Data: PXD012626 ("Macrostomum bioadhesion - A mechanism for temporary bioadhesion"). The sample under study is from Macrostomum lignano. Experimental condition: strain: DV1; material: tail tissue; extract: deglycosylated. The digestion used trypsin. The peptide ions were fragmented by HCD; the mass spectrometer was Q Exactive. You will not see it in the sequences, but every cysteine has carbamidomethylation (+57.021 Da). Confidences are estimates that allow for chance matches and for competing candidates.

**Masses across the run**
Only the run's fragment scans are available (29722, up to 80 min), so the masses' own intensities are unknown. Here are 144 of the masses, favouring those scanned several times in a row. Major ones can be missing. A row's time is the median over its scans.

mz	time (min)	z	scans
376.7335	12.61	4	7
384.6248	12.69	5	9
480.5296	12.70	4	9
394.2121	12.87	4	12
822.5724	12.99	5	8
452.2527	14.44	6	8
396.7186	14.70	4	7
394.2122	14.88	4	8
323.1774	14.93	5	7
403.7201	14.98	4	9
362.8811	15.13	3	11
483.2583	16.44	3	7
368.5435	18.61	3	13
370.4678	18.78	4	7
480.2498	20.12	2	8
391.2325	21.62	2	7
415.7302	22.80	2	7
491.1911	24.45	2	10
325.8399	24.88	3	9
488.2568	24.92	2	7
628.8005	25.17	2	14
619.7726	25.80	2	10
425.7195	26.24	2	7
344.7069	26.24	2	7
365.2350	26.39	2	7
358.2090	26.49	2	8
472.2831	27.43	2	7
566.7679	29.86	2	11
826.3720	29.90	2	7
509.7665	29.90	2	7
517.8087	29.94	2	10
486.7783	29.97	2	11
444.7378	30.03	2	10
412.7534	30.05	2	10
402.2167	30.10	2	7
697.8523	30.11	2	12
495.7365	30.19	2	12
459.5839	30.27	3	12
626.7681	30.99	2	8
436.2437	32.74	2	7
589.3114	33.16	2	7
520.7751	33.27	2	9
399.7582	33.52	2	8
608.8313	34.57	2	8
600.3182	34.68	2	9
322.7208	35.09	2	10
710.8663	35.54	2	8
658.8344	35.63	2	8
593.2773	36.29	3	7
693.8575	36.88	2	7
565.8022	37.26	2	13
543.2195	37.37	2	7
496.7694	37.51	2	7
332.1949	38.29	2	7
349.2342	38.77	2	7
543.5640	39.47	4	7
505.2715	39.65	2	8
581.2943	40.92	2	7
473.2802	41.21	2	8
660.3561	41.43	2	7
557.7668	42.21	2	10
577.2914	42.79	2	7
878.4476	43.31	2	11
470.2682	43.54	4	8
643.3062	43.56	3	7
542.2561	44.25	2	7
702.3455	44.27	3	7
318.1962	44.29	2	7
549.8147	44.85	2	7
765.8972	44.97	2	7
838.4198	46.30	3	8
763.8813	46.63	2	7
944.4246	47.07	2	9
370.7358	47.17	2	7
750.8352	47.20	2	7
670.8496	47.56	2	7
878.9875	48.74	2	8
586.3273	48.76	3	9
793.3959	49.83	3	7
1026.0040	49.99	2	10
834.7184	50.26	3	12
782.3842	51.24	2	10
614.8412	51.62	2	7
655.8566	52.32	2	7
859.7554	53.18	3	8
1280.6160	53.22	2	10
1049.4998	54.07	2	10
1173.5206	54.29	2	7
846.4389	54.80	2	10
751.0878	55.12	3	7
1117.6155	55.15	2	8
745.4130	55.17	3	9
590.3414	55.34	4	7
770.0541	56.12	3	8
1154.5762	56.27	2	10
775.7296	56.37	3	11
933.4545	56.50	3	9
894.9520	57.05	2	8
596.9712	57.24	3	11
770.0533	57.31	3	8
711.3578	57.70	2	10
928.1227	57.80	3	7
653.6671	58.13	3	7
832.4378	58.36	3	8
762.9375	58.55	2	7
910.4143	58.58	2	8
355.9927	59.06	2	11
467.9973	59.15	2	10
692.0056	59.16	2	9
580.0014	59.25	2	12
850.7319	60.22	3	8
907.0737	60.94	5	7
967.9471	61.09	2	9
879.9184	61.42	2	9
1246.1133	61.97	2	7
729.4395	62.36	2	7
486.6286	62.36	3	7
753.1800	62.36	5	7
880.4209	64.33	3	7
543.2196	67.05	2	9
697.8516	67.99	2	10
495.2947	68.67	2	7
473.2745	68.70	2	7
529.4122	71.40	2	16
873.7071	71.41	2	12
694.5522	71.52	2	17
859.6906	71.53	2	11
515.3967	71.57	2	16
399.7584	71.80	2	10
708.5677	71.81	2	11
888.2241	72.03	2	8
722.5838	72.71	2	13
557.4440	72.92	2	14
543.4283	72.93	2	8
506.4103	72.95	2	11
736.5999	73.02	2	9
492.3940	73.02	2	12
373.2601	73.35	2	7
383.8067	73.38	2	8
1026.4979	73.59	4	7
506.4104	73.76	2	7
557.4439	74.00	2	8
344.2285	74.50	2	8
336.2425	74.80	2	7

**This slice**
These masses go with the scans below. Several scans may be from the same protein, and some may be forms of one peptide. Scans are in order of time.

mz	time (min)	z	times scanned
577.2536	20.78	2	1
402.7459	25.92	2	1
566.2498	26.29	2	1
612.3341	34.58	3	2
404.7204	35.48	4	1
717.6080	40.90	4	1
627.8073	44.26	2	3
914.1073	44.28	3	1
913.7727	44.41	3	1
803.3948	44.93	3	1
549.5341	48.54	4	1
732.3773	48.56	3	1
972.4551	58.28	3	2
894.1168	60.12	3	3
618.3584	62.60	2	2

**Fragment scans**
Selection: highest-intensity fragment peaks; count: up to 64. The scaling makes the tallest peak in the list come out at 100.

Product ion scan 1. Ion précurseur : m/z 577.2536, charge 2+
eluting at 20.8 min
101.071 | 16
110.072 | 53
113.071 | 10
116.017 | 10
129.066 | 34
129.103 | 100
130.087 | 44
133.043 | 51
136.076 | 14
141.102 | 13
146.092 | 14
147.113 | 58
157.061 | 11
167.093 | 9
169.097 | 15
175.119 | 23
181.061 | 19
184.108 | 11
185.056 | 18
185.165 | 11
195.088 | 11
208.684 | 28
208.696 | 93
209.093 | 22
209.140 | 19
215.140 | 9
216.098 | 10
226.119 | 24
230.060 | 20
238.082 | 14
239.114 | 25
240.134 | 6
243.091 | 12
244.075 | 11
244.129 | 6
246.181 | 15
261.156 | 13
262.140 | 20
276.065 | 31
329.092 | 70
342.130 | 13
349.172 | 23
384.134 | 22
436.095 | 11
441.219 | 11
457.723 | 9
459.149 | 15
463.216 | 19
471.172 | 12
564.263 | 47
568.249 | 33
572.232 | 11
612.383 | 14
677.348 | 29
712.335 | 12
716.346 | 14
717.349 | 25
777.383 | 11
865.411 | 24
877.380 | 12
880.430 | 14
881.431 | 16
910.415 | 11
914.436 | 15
Fragment assignments: y1+ +K 147.11; y2+ +D 262.14; y3+ +S 349.17; y4+ +N 463.22; y5+ +T 564.26; y6+ +I 677.35; y8+ +GM 865.41; y1-H2O+ 129.10; y1-NH3+ 130.09; y2-H2O+ 244.13; b3-NH3+ 329.09; b4-H2O+ 459.15; b5-H2O+ 572.23; a1+ 101.07; precursor-H2O++ 568.25; Imm-C(cam) 133.04
Matches:
1) QCGMITNSDK: almost certain, 99%
Source protein: C2H2-type domain-containing protein (BOX15_Mlig024840g1, A0A267GWZ9)

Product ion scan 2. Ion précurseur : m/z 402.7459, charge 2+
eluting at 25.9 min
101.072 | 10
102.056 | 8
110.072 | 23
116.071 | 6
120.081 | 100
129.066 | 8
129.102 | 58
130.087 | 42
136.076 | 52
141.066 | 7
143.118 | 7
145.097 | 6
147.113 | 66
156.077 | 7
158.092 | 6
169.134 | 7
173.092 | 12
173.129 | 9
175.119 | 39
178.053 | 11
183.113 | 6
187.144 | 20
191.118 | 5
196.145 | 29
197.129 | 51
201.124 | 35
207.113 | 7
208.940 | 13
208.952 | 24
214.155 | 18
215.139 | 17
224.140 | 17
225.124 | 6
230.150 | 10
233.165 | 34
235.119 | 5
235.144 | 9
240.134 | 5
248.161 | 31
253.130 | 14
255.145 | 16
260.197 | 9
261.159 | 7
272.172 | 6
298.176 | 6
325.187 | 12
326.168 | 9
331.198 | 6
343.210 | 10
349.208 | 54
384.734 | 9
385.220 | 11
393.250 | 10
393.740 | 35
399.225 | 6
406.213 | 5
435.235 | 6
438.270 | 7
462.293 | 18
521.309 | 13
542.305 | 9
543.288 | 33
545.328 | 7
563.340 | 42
Fragment assignments: y1+ +K 147.11; y2+ +T 248.16; y3+ +T 349.21; y4+ +L 462.29; y5+ +T 563.34; y1-H2O+ 129.10; y1-NH3+ 130.09; y2-H2O+ 230.15; y3-H2O+ 331.20; y5-H2O+ 545.33; b2-H2O+ 224.14; b2-NH3+ 225.12; b3-H2O+ 325.19; b3-NH3+ 326.17; b4-H2O+ 438.27; a1+ 101.07; a2+ 214.16; precursor-H2O++ 393.74
Matches:
1) QLTLTTK: almost certain, 99%
Source protein: C2H2-type domain-containing protein (BOX15_Mlig024840g1, A0A267GWZ9)

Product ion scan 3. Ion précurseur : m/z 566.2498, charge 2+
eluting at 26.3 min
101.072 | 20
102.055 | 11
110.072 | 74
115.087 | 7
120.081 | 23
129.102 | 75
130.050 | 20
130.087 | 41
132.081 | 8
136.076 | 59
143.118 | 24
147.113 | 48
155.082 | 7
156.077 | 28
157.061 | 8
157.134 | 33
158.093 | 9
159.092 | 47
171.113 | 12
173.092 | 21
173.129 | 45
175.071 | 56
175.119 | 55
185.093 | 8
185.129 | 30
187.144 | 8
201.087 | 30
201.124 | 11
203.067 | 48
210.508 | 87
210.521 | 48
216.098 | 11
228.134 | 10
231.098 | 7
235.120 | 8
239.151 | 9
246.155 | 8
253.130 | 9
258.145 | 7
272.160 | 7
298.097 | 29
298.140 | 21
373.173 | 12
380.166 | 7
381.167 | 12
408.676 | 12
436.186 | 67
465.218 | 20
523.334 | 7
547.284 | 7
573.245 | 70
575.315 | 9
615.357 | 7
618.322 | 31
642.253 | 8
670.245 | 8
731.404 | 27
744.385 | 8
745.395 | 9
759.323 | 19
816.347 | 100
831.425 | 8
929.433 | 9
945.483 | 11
Fragment assignments: y1+ +K 147.11; y3+ +CE 436.19; y4+ +H 573.25; y5+ +W 759.32; y5++ 380.17; y6+ +G 816.35; y6++ 408.68; y7+ +L 929.43; y7++ 465.22; b2+ +DS 203.07; b4+ +LG 373.17; y1-H2O+ 129.10; y1-NH3+ 130.09; y2-H2O+ 258.15; b3-H2O+ 298.14; a2+ 175.07; internal-LG-CO 143.12; internal-LG 171.11; internal-SL-CO 173.13; internal-SL 201.12; internal-HC 298.10; internal-GWH 381.17; Imm-E 102.06; Imm-H 110.07; Imm-W 159.09
Matches:
1) DSLGWHCEK: almost certain, 99%
Source protein: C2H2-type domain-containing protein (BOX15_Mlig024840g1, A0A267GWZ9)

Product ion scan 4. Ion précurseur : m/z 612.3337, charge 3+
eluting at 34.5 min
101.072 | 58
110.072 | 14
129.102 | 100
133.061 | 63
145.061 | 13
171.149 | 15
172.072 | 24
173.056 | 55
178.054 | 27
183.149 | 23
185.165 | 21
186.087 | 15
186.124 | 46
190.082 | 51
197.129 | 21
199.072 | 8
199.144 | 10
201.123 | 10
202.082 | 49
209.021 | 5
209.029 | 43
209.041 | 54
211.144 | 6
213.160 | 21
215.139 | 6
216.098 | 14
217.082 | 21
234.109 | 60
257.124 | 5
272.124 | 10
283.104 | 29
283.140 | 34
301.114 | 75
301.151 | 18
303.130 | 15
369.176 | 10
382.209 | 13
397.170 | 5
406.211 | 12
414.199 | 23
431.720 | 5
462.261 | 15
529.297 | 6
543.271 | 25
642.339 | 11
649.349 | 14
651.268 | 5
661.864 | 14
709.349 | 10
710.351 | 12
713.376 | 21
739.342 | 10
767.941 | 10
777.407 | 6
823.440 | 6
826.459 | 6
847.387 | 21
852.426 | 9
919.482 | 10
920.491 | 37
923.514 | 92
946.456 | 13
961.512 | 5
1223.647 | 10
Fragment assignments: y3+ +MQK 406.21; y4+ +H 543.27; y5+ +V 642.34; y6+ +A 713.38; y7+ +I 826.46; y8+ +P 923.51; y8++ 462.26; y11+ +DGK 1223.65; y12++ +V 661.86; y14++ +LV 767.94; b2+ +DG 173.06; b3+ +Q 301.11; b4+ +L 414.20; y1-H2O+ 129.10; b3-H2O+ 283.10; b4-NH3+ 397.17; b7-H2O+ 709.35; a2+ 145.06; internal-VDG 272.12; internal-DGK 301.15; internal-PIAVHM 649.35; Imm-Q 101.07; Imm-H 110.07
Matches:
1) DGQLVVDGKPIAVHMQK: almost certain, 99%
Source protein: glyceraldehyde-3-phosphate dehydrogenase (phosphorylating) (A0A1I8I4Y4)

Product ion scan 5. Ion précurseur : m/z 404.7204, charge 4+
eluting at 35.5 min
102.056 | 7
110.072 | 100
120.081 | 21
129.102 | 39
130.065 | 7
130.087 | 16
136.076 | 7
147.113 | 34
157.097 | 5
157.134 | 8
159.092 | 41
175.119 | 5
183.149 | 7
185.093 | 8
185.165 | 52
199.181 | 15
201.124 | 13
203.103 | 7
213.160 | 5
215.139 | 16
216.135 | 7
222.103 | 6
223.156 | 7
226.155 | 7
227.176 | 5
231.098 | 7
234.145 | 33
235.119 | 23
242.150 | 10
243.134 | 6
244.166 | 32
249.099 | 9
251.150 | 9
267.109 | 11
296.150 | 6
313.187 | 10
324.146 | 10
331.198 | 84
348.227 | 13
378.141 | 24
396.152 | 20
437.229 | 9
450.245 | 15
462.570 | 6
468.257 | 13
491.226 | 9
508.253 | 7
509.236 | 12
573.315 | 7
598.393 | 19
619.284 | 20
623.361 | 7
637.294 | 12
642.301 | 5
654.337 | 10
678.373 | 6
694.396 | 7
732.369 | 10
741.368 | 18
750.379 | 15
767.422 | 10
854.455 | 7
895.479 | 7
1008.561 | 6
Fragment assignments: y1+ +K 147.11; y2+ +S 234.15; y3+ +P 331.20; y4+ +H 468.26; y5+ +W 654.34; y6+ +I 767.42; y7+ +Q 895.48; y8+ +L 1008.56; y9++ +H 573.32; b2+ +VI 213.16; y1-H2O+ 129.10; y1-NH3+ 130.09; y2-H2O+ 216.14; y3-H2O+ 313.19; y3-H2O++ 157.10; y4-H2O+ 450.25; a2+ 185.17; internal-PS 185.09; internal-IE-CO 215.14; internal-HL-CO 223.16; internal-HP 235.12; internal-LQ 242.15; internal-IE 243.13; internal-EH-H2O 249.10; internal-HL 251.15; internal-EH 267.11; internal-WH-CO 296.15; internal-WH 324.15; internal-EEH-H2O 378.14; internal-EEH 396.15; internal-IWH 437.23; internal-EHLQ 508.25; internal-IEEH 509.24; Imm-E 102.06; Imm-H 110.07; Imm-W 159.09
Matches:
1) VIEEHLQIWHPSK: almost certain, 99%
Source protein: C2H2-type domain-containing protein (BOX15_Mlig024840g1, A0A267GWZ9)

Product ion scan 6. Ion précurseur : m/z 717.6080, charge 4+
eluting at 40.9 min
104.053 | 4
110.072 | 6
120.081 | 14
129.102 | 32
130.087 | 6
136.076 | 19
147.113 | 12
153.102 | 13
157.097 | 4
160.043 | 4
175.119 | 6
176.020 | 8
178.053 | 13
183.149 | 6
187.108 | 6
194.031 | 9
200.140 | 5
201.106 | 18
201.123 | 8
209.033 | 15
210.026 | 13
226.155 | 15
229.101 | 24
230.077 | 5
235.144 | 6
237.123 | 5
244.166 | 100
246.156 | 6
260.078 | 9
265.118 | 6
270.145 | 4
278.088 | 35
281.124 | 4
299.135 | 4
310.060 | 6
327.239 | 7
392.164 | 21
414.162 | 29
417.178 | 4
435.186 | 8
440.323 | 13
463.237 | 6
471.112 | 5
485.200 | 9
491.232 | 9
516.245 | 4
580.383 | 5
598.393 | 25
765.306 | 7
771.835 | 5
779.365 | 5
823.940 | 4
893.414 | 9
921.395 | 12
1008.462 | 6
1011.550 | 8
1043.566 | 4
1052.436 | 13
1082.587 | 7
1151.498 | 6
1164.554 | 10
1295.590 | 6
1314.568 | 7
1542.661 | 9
Fragment assignments: y1+ +K 147.11; y2+ +P 244.17; y8+ 1008.46; y10+ +GV 1164.55; y11+ +M 1295.59; y13++ +YV 779.37; y15++ +PM 893.41; b3+ +KVV 327.24; b4+ +I 440.32; b6+ +SA 598.39; b10+ 1011.55; b11+ +A 1082.59; y1-H2O+ 129.10; y1-NH3+ 130.09; y2-H2O+ 226.16; b6-H2O+ 580.38; internal-PSN-H2O 281.12; internal-PSN 299.14; internal-PMY 392.16; internal-PSND 414.16; internal-PSNDA 485.20; internal-PMYV 491.23; Imm-M 104.05; Imm-Y 136.08
Matches:
1) KVVISAPSNDAPMYVMGVNEDKYDPK: highly likely, 90%
Source protein: glyceraldehyde-3-phosphate dehydrogenase (phosphorylating) (A0A1I8I4Y4)

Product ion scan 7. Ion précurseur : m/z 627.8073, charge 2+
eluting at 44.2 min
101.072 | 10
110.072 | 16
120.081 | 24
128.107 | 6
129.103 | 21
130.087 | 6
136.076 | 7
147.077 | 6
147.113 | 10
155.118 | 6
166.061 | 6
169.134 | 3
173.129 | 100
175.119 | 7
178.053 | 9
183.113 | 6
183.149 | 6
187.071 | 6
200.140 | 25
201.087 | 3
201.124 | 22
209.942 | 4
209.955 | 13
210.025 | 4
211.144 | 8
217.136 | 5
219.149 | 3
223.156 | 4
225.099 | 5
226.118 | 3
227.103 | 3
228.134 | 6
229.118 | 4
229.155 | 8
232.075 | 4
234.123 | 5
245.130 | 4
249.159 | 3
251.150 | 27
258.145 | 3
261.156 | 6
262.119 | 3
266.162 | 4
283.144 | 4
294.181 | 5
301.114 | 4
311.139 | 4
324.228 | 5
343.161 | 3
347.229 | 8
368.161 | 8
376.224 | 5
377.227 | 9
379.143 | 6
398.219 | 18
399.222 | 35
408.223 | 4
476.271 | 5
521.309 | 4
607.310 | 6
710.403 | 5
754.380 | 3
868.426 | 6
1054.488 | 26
Fragment assignments: y1+ +K 147.11; y3+ +SL 347.23; y4+ +E 476.27; y5+ +M 607.31; y6+ +F 754.38; y7+ +N 868.43; y9+ +GE 1054.49; b2+ +TV 201.12; b3+ +G 258.15; y1-H2O+ 129.10; y1-NH3+ 130.09; b2-H2O+ 183.11; a2+ 173.13; internal-GEN 301.11; Imm-F 120.08
Matches:
1) TVGENFMESLK: almost certain, 99%
Source protein: C2H2-type domain-containing protein (BOX15_Mlig024840g1, A0A267GWZ9)

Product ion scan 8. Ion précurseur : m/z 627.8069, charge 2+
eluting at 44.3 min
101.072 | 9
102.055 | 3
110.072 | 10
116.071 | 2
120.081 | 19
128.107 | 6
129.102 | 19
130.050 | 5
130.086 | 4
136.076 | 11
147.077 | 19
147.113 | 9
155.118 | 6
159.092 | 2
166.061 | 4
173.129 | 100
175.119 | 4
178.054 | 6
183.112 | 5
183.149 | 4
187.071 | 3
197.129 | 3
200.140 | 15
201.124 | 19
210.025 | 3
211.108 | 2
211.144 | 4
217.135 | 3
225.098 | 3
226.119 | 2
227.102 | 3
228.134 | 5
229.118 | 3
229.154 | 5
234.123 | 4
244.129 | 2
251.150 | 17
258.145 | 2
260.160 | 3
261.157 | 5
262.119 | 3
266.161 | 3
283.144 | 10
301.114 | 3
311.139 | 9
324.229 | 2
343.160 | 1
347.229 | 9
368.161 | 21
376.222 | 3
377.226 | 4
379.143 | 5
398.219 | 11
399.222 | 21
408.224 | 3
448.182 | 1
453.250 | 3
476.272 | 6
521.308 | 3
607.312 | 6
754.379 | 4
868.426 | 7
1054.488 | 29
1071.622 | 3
The same precursor as scan 7 and at about the same time. Recurring here: that scan's b3+, y1+, y3+, y4+, y5+, y6+, y7+ and y9+.
Fragment assignments: y1+ +K 147.11; y3+ +SL 347.23; y4+ +E 476.27; y5+ +M 607.31; y6+ +F 754.38; y7+ +N 868.43; y9+ +GE 1054.49; b2+ +TV 201.12; b3+ +G 258.15; y1-H2O+ 129.10; y1-NH3+ 130.09; b2-H2O+ 183.11; a2+ 173.13; internal-GE 187.07; internal-NF-CO 234.12; internal-NF 262.12; internal-GEN 301.11; internal-GENF 448.18; Imm-E 102.06; Imm-F 120.08
Matches:
1) TVGENFMESLK: almost certain, 99%
Source protein: C2H2-type domain-containing protein (BOX15_Mlig024840g1, A0A267GWZ9)

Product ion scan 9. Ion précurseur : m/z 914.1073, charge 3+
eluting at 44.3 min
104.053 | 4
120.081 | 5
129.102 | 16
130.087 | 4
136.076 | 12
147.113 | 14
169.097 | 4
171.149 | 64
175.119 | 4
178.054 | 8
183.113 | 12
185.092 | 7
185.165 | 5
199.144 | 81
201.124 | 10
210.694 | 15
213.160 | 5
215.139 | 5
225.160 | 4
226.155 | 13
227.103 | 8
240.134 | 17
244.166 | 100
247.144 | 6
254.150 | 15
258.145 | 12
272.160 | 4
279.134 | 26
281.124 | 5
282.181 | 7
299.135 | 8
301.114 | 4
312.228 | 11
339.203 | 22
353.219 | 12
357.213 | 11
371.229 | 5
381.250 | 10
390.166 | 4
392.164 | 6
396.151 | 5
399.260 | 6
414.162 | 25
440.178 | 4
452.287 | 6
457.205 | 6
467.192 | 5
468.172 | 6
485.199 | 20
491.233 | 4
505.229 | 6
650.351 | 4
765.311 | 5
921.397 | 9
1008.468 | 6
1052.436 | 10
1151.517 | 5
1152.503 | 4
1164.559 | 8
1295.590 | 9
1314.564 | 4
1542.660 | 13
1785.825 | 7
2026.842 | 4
Fragment assignments: y1+ +K 147.11; y2+ +P 244.17; y5+ +KYD 650.35; y8+ +NED 1008.47; y10+ +GV 1164.56; y11+ +M 1295.59; y15+ 1785.83; b2+ +VV 199.14; b3+ +I 312.23; b4+ +S 399.26; y1-H2O+ 129.10; y1-NH3+ 130.09; y2-H2O+ 226.16; y4-NH3+ 505.23; b4-H2O+ 381.25; b5-H2O+ 452.29; a2+ 171.15; internal-AP 169.10; internal-IS-H2O 183.11; internal-PS 185.09; internal-VI-CO 185.17; internal-IS 201.12; internal-VI 213.16; internal-ISA-H2O 254.15; internal-ISA 272.16; internal-PSN-H2O 281.12; internal-PSN 299.14; internal-NDA 301.11; internal-VISA 371.23; internal-PMY 392.16; internal-PSND 414.16; internal-PSNDA 485.20; internal-PMYV 491.23; Imm-M 104.05; Imm-Y 136.08
Matches:
1) VVISAPSNDAPMYVMGVNEDKYDPK picked at isotope +1: highly likely, 90%
Source protein: glyceraldehyde-3-phosphate dehydrogenase (phosphorylating) (A0A1I8I4Y4)

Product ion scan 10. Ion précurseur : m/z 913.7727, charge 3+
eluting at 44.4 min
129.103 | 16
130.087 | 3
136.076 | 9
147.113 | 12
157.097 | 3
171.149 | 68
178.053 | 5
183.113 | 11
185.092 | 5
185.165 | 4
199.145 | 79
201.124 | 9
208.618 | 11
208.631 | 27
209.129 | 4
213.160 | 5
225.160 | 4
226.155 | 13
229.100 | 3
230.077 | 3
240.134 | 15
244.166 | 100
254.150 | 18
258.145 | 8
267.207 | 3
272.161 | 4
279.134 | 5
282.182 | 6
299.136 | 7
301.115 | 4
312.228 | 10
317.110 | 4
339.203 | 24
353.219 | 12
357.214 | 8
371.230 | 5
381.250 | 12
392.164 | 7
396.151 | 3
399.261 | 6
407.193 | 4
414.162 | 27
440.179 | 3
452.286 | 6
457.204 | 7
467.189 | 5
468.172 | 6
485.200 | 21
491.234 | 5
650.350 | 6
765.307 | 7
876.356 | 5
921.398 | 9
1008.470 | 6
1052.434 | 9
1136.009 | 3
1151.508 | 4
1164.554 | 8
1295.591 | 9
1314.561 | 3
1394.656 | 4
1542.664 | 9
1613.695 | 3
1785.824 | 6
Relative to scan 6, this peptide measures about 128.11 Da lighter. The peaks in common include scan 6's y1+, y2+, y8+, y10+ and y11+.
Fragment assignments: y1+ +K 147.11; y2+ +P 244.17; y5+ +KYD 650.35; y8+ +NED 1008.47; y10+ +GV 1164.55; y11+ +M 1295.59; y12+ +V 1394.66; y15+ +PMY 1785.82; b2+ +VV 199.15; b3+ +I 312.23; b4+ +S 399.26; y1-H2O+ 129.10; y1-NH3+ 130.09; y2-H2O+ 226.16; b4-H2O+ 381.25; b5-H2O+ 452.29; a2+ 171.15; internal-GV 157.10; internal-IS-H2O 183.11; internal-PS 185.09; internal-VI-CO 185.17; internal-IS 201.12; internal-VI 213.16; internal-PM 229.10; internal-ND 230.08; internal-ISA-H2O 254.15; internal-ISA 272.16; internal-PSN 299.14; internal-NDA 301.12; internal-SND 317.11; internal-VISA 371.23; internal-PMY 392.16; internal-DKY 407.19; internal-PSND 414.16; internal-PSNDA 485.20; internal-PMYV 491.23; Imm-Y 136.08
Matches:
1) VVISAPSNDAPMYVMGVNEDKYDPK: highly likely, 90%
Source protein: glyceraldehyde-3-phosphate dehydrogenase (phosphorylating) (A0A1I8I4Y4)

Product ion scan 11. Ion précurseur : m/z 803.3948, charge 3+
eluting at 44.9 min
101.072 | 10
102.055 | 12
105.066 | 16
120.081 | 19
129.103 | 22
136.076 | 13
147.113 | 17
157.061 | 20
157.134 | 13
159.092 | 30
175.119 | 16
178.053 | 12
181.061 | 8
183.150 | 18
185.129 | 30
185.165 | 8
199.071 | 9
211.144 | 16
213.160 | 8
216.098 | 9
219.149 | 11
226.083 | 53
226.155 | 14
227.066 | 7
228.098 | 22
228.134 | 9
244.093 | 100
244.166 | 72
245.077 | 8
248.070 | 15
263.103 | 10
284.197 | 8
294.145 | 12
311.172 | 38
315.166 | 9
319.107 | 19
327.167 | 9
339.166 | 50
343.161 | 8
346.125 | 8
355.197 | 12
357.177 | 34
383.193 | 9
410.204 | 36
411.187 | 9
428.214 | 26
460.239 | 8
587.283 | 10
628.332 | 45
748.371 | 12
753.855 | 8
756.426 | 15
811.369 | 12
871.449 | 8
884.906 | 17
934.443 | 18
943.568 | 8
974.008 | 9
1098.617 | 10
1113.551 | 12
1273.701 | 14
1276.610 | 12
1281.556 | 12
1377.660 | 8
Fragment assignments: y1+ +K 147.11; y2+ +P 244.17; y4+ +SE 460.24; y6+ +PA 628.33; y7+ +K 756.43; y8+ +D 871.45; y10+ +NQ 1113.55; y11+ +Y 1276.61; y12+ +T 1377.66; y13++ +E 753.86; y14++ +D 811.37; y15++ +F 884.91; y16++ +V 934.44; b2+ +EN 244.09; b3+ +I 357.18; b4+ +A 428.21; y1-H2O+ 129.10; y2-H2O+ 226.16; y3-H2O+ 355.20; b2-H2O+ 226.08; b2-NH3+ 227.07; b3-H2O+ 339.17; b4-H2O+ 410.20; b4-NH3+ 411.19; a1+ 102.06; a2+ 216.10; internal-IA-CO 157.13; internal-IA 185.13; internal-IV-CO 185.17; internal-IV 213.16; internal-NI 228.13; internal-DE 245.08; internal-FD 263.10; internal-AIV 284.20; internal-DET 346.13; Imm-Q 101.07; Imm-F 120.08; Imm-Y 136.08
Matches:
1) ENIAIVFDETYNQDKPASEPK: almost certain, 99%
Source protein: C2H2-type domain-containing protein (BOX15_Mlig024840g1, A0A267GWZ9)

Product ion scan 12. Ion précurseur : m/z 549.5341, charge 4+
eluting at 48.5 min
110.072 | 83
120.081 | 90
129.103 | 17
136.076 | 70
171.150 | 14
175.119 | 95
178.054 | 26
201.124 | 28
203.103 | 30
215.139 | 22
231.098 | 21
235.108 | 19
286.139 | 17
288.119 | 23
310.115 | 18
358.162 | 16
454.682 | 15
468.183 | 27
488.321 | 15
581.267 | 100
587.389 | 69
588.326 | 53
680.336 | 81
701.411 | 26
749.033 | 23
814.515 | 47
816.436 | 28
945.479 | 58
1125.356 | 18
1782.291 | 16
Fragment assignments: y1+ +R 175.12; y4+ +YIH 588.33; y5+ +L 701.41; y6+ +D 816.44; y7+ +E 945.48; b5+ 468.18; b6+ +L 581.27; b7+ +V 680.34; internal-VT 201.12; internal-TE-CO 203.10; internal-TE 231.10; internal-GDL 286.14; internal-TEG 288.12; internal-HGD 310.12; internal-IED 358.16; Imm-H 110.07; Imm-Y 136.08
Matches:
1) SAHGDLVVTEGAIEDLYIHR: highly likely, 90%
Source protein: C2H2-type domain-containing protein (BOX15_Mlig024840g1, A0A267GWZ9)

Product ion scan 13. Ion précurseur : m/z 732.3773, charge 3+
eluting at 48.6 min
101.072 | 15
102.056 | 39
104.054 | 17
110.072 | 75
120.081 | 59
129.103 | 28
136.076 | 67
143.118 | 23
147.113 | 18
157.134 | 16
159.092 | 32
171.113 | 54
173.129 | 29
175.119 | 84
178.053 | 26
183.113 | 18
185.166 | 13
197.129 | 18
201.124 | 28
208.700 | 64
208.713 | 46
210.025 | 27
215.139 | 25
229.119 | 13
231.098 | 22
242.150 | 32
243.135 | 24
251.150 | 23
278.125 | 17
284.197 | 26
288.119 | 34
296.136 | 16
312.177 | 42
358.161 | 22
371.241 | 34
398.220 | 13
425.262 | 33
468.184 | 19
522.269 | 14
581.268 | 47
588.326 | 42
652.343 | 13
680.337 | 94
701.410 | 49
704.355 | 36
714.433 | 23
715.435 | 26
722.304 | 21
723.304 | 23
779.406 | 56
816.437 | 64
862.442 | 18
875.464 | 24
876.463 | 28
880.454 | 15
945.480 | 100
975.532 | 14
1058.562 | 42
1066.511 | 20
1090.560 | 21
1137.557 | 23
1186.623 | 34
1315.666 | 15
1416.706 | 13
Same neutral mass as scan 12, at another charge and at about the same time. Recurring here: scan 12's b5+, b6+, b7+, y1+, y4+, y5+, y6+ and y7+.
Fragment assignments: y1+ +R 175.12; y2+ +H 312.18; y3+ +I 425.26; y4+ +Y 588.33; y5+ +L 701.41; y6+ +D 816.44; y7+ +E 945.48; y8+ +I 1058.56; y10+ +GA 1186.62; y11+ +E 1315.67; y12+ +T 1416.71; b3+ +SAH 296.14; b5+ +GD 468.18; b6+ +L 581.27; b7+ +V 680.34; b8+ +V 779.41; b9+ +T 880.45; b11+ +EG 1066.51; b12+ +A 1137.56; b3-H2O+ 278.13; b9-H2O+ 862.44; a7+ 652.34; internal-VT-CO 173.13; internal-VT-H2O 183.11; internal-VT 201.12; internal-IE-CO 215.14; internal-DL 229.12; internal-TE 231.10; internal-GAI 242.15; internal-IE 243.14; internal-IH 251.15; internal-TEG 288.12; internal-IED 358.16; Imm-E 102.06; Imm-H 110.07; Imm-Y 136.08
Matches:
1) SAHGDLVVTEGAIEDLYIHR: almost certain, 99%
Source protein: C2H2-type domain-containing protein (BOX15_Mlig024840g1, A0A267GWZ9)

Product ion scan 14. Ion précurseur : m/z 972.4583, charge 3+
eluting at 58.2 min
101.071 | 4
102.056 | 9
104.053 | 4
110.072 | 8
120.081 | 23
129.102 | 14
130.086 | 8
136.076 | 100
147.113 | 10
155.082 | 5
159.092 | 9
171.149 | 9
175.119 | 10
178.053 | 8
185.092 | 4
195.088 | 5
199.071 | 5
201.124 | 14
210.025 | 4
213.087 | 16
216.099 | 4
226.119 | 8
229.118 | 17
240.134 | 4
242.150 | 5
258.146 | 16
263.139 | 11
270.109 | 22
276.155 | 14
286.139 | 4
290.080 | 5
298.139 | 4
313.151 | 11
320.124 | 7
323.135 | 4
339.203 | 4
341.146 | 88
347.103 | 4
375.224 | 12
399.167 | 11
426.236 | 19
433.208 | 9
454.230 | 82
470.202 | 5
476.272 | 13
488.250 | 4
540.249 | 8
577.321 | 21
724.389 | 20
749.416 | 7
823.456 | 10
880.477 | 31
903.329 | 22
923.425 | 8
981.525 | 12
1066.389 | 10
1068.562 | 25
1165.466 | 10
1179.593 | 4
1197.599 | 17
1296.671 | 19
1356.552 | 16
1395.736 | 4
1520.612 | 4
Fragment assignments: y1+ +K 147.11; y2+ +E 276.16; y3+ +V 375.22; y4+ +T 476.27; y5+ +T 577.32; y6+ +F 724.39; y7+ +V 823.46; y8+ +G 880.48; y9+ +T 981.53; y10+ +S 1068.56; y11+ +E 1197.60; y12+ +V 1296.67; y13+ +V 1395.74; b2+ +DP 213.09; b3+ +G 270.11; b4+ +A 341.15; b5+ +I 454.23; b9+ 923.43; b13+ 1356.55; y1-H2O+ 129.10; y1-NH3+ 130.09; y2-H2O+ 258.15; y11-H2O+ 1179.59; b4-H2O+ 323.14; a2+ 185.09; a4+ 313.15; a5+ 426.24; internal-PG 155.08; internal-TV 201.12; internal-ASG 216.10; internal-PGA 226.12; internal-VE 229.12; internal-GAI 242.15; internal-YV 263.14; internal-CE 290.08; internal-PGAI 339.20; internal-GCE 347.10; internal-PWD 399.17; internal-PWDA 470.20; Imm-E 102.06; Imm-F 120.08; Imm-Y 136.08; Imm-W 159.09
Matches:
1) DPGAIPWDASGCEYVVESTGVFTTVEK picked at isotope +1: almost certain, 99%
Source protein: glyceraldehyde-3-phosphate dehydrogenase (phosphorylating) (A0A1I8I4Y4)

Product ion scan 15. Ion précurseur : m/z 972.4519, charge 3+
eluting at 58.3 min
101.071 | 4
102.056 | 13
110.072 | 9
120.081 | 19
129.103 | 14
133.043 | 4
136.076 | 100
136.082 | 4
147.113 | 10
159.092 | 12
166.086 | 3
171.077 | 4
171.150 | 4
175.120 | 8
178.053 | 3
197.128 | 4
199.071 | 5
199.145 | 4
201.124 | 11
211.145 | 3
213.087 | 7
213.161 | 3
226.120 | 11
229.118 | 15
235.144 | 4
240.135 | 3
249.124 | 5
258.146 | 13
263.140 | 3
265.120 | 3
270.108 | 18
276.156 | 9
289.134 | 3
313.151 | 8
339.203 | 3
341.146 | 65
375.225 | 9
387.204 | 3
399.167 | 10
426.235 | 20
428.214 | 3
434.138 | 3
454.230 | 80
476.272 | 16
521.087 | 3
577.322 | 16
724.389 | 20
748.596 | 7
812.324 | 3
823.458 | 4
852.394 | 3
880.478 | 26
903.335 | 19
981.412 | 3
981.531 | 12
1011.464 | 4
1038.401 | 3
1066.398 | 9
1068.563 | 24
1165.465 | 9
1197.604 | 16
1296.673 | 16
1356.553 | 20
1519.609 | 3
Fragment assignments: y1+ +K 147.11; y2+ +E 276.16; y3+ +V 375.23; y4+ +T 476.27; y5+ +T 577.32; y6+ +F 724.39; y7+ +V 823.46; y8+ +G 880.48; y9+ +T 981.53; y10+ +S 1068.56; y11+ +E 1197.60; y12+ +V 1296.67; b2+ +DP 213.09; b3+ +G 270.11; b4+ +A 341.15; b5+ +I 454.23; b8+ +PWD 852.39; b13+ 1356.55; b14+ +Y 1519.61; y1-H2O+ 129.10; y2-H2O+ 258.15; a4+ 313.15; a5+ 426.24; internal-VV-CO 171.15; internal-VV 199.15; internal-TV 201.12; internal-IP 211.15; internal-PGA 226.12; internal-VE 229.12; internal-YV-CO 235.14; internal-FT 249.12; internal-YV 263.14; internal-PGAI 339.20; internal-PWD 399.17; internal-SGCE 434.14; Imm-E 102.06; Imm-F 120.08; Imm-C(cam) 133.04; Imm-Y 136.08; Imm-W 159.09
Matches:
1) DPGAIPWDASGCEYVVESTGVFTTVEK picked at isotope +1: almost certain, 99%
Source protein: glyceraldehyde-3-phosphate dehydrogenase (phosphorylating) (A0A1I8I4Y4)

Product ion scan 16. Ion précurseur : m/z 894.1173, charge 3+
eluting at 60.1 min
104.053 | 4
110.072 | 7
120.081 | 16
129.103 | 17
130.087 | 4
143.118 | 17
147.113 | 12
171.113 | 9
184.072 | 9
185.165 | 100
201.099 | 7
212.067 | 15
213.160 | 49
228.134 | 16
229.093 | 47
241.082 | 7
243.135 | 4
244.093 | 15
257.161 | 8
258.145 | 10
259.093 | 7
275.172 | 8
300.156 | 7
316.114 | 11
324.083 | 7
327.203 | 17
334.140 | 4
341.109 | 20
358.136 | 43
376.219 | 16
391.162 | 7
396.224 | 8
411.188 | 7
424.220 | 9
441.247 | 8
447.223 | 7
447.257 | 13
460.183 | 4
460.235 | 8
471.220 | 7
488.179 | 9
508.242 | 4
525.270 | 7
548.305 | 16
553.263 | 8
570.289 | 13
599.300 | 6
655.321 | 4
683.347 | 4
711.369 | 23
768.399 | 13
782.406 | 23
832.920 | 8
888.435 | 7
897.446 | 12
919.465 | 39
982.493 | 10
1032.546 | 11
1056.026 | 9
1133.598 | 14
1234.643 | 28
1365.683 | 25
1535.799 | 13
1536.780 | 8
Fragment assignments: y1+ +K 147.11; y2+ +Q 275.17; y3+ +T 376.22; y4+ +A 447.26; y5+ +T 548.31; y6+ +Y 711.37; y7+ +A 782.41; y8+ +H 919.47; y8++ 460.24; y9+ +I 1032.55; y10+ +T 1133.60; y11+ +T 1234.64; y12+ +M 1365.68; y12++ 683.35; y14+ +GL 1535.80; y14++ 768.40; y15++ +E 832.92; y16++ +E 897.45; y18++ +GI 982.49; y19++ +F 1056.03; b2+ +VI 213.16; b3+ +N 327.20; b4+ +N 441.25; b5+ +E 570.29; y1-H2O+ 129.10; y1-NH3+ 130.09; y2-H2O+ 257.16; y2-NH3+ 258.15; b4-NH3+ 424.22; b5-NH3+ 553.26; a2+ 185.17; precursor-NH3+++ 888.44; internal-GI-CO 143.12; internal-GI 171.11; internal-NN-CO 201.10; internal-IN 228.13; internal-NN 229.09; internal-EE-H2O 241.08; internal-IE 243.14; internal-NE 244.09; internal-EE 259.09; internal-GIE 300.16; internal-EEG 316.11; internal-EFG 334.14; internal-NNE 358.14; internal-NEF 391.16; internal-EFGI 447.22; internal-INNE 471.22; Imm-M 104.05; Imm-H 110.07; Imm-F 120.08
Matches:
1) VINNEFGIEEGLMTTIHAYTATQK: almost certain, 99%
Source protein: glyceraldehyde-3-phosphate dehydrogenase (phosphorylating) (A0A1I8I4Y4)

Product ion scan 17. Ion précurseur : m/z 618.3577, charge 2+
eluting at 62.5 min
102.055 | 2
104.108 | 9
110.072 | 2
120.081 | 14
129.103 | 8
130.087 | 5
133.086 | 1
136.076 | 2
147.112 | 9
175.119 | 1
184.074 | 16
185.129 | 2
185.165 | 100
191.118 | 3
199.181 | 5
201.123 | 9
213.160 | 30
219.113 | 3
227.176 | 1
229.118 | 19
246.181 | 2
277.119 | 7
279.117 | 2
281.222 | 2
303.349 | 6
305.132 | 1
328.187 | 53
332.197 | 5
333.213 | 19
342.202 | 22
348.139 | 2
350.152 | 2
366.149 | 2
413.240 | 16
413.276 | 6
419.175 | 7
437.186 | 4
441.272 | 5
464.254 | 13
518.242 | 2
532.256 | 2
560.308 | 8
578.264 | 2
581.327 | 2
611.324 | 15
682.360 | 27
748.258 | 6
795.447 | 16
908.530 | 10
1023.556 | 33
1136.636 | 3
Fragment assignments: y1+ +K 147.11; y2+ +V 246.18; y3+ +S 333.21; y4+ +M 464.25; y5+ +F 611.32; y6+ +A 682.36; y7+ +I 795.45; y8+ +L 908.53; y9+ +D 1023.56; y10+ +I 1136.64; b2+ +VI 213.16; b3+ +D 328.19; b4+ +L 441.27; y1-H2O+ 129.10; y1-NH3+ 130.09; y10-NH3++ 560.31; a2+ 185.17; a4+ 413.28; internal-IA 185.13; internal-AF-CO 191.12; internal-LI-CO 199.18; internal-ID-CO 201.12; internal-AF 219.11; internal-LI 227.18; internal-ID 229.12; internal-FM 279.12; internal-IAF 332.20; internal-IDL 342.20; internal-FMS-H2O 348.14; internal-AFM 350.15; internal-FMS 366.15; internal-DLIA 413.24; internal-AFMS 437.19; Imm-F 120.08
Matches:
1) VIDLIAFMSVK: almost certain, 99%
Source protein: glyceraldehyde-3-phosphate dehydrogenase (phosphorylating) (A0A1I8I4Y4)

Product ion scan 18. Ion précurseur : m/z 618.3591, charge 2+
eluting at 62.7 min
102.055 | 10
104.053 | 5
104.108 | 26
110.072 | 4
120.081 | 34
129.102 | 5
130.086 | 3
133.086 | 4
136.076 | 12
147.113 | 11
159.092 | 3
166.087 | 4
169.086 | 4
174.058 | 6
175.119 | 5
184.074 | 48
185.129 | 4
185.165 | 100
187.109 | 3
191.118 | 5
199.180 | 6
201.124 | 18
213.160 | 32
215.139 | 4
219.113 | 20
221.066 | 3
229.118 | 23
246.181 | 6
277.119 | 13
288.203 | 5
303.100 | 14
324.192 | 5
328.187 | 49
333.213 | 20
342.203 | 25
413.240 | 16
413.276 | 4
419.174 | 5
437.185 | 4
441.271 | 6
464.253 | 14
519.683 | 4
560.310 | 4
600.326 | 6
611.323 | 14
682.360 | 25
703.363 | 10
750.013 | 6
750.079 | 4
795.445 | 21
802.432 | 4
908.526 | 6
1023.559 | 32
The same precursor as scan 17 and at about the same time. Shared peaks include that scan's y2+, y3+, y4+, y5+, y6+, y7+, y8+ and y9+.
Fragment assignments: y1+ +K 147.11; y2+ +V 246.18; y3+ +S 333.21; y4+ +M 464.25; y5+ +F 611.32; y6+ +A 682.36; y7+ +I 795.45; y8+ +L 908.53; y9+ +D 1023.56; b2+ +VI 213.16; b3+ +D 328.19; b4+ +L 441.27; y1-H2O+ 129.10; y1-NH3+ 130.09; y10-NH3++ 560.31; a2+ 185.17; a4+ 413.28; internal-IA 185.13; internal-SV 187.11; internal-AF-CO 191.12; internal-ID-CO 201.12; internal-AF 219.11; internal-ID 229.12; internal-IDL 342.20; internal-DLIA 413.24; internal-AFMS 437.19; Imm-M 104.05; Imm-F 120.08
Matches:
1) VIDLIAFMSVK: almost certain, 99%
Source protein: glyceraldehyde-3-phosphate dehydrogenase (phosphorylating) (A0A1I8I4Y4)

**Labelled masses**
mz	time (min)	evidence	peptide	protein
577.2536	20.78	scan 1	QCGMITNSDK	C2H2-type domain-containing protein (A0A267GWZ9)
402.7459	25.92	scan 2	QLTLTTK	C2H2-type domain-containing protein (A0A267GWZ9)
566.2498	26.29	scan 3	DSLGWHCEK	C2H2-type domain-containing protein (A0A267GWZ9)
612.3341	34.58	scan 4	DGQLVVDGKPIAVHMQK	glyceraldehyde-3-phosphate dehydrogenase (phosphorylating) (A0A1I8I4Y4)
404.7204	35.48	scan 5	VIEEHLQIWHPSK	C2H2-type domain-containing protein (A0A267GWZ9)
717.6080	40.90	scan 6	KVVISAPSNDAPMYVMGVNEDKYDPK	glyceraldehyde-3-phosphate dehydrogenase (phosphorylating) (A0A1I8I4Y4)
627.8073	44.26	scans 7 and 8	TVGENFMESLK	C2H2-type domain-containing protein (A0A267GWZ9)
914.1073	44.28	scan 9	VVISAPSNDAPMYVMGVNEDKYDPK picked at isotope +1	glyceraldehyde-3-phosphate dehydrogenase (phosphorylating) (A0A1I8I4Y4)
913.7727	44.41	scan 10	VVISAPSNDAPMYVMGVNEDKYDPK	glyceraldehyde-3-phosphate dehydrogenase (phosphorylating) (A0A1I8I4Y4)
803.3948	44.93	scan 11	ENIAIVFDETYNQDKPASEPK	C2H2-type domain-containing protein (A0A267GWZ9)
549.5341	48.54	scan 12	SAHGDLVVTEGAIEDLYIHR	C2H2-type domain-containing protein (A0A267GWZ9)
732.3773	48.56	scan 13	SAHGDLVVTEGAIEDLYIHR	C2H2-type domain-containing protein (A0A267GWZ9)
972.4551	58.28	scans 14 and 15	DPGAIPWDASGCEYVVESTGVFTTVEK picked at isotope +1	glyceraldehyde-3-phosphate dehydrogenase (phosphorylating) (A0A1I8I4Y4)
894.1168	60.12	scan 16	VINNEFGIEEGLMTTIHAYTATQK	glyceraldehyde-3-phosphate dehydrogenase (phosphorylating) (A0A1I8I4Y4)
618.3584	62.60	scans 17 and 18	VIDLIAFMSVK	glyceraldehyde-3-phosphate dehydrogenase (phosphorylating) (A0A1I8I4Y4)

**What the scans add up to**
- Scans 1, 2, 3, 5, 7, 8, 11, 12 and 13: 7 peptides of C2H2-type domain-containing protein (BOX15_Mlig024840g1, A0A267GWZ9). These scans cover residues 46-68, 72-92, 161-171, 178-184, 247-255 and 292-311 of its 350 residues.
- Scans 4, 6, 9, 10, 14, 15, 16, 17 and 18: 6 peptides of glyceraldehyde-3-phosphate dehydrogenase (phosphorylating) (A0A1I8I4Y4). These scans cover residues 290-333, 344-369, 390-413 and 551-561 of its 563 residues.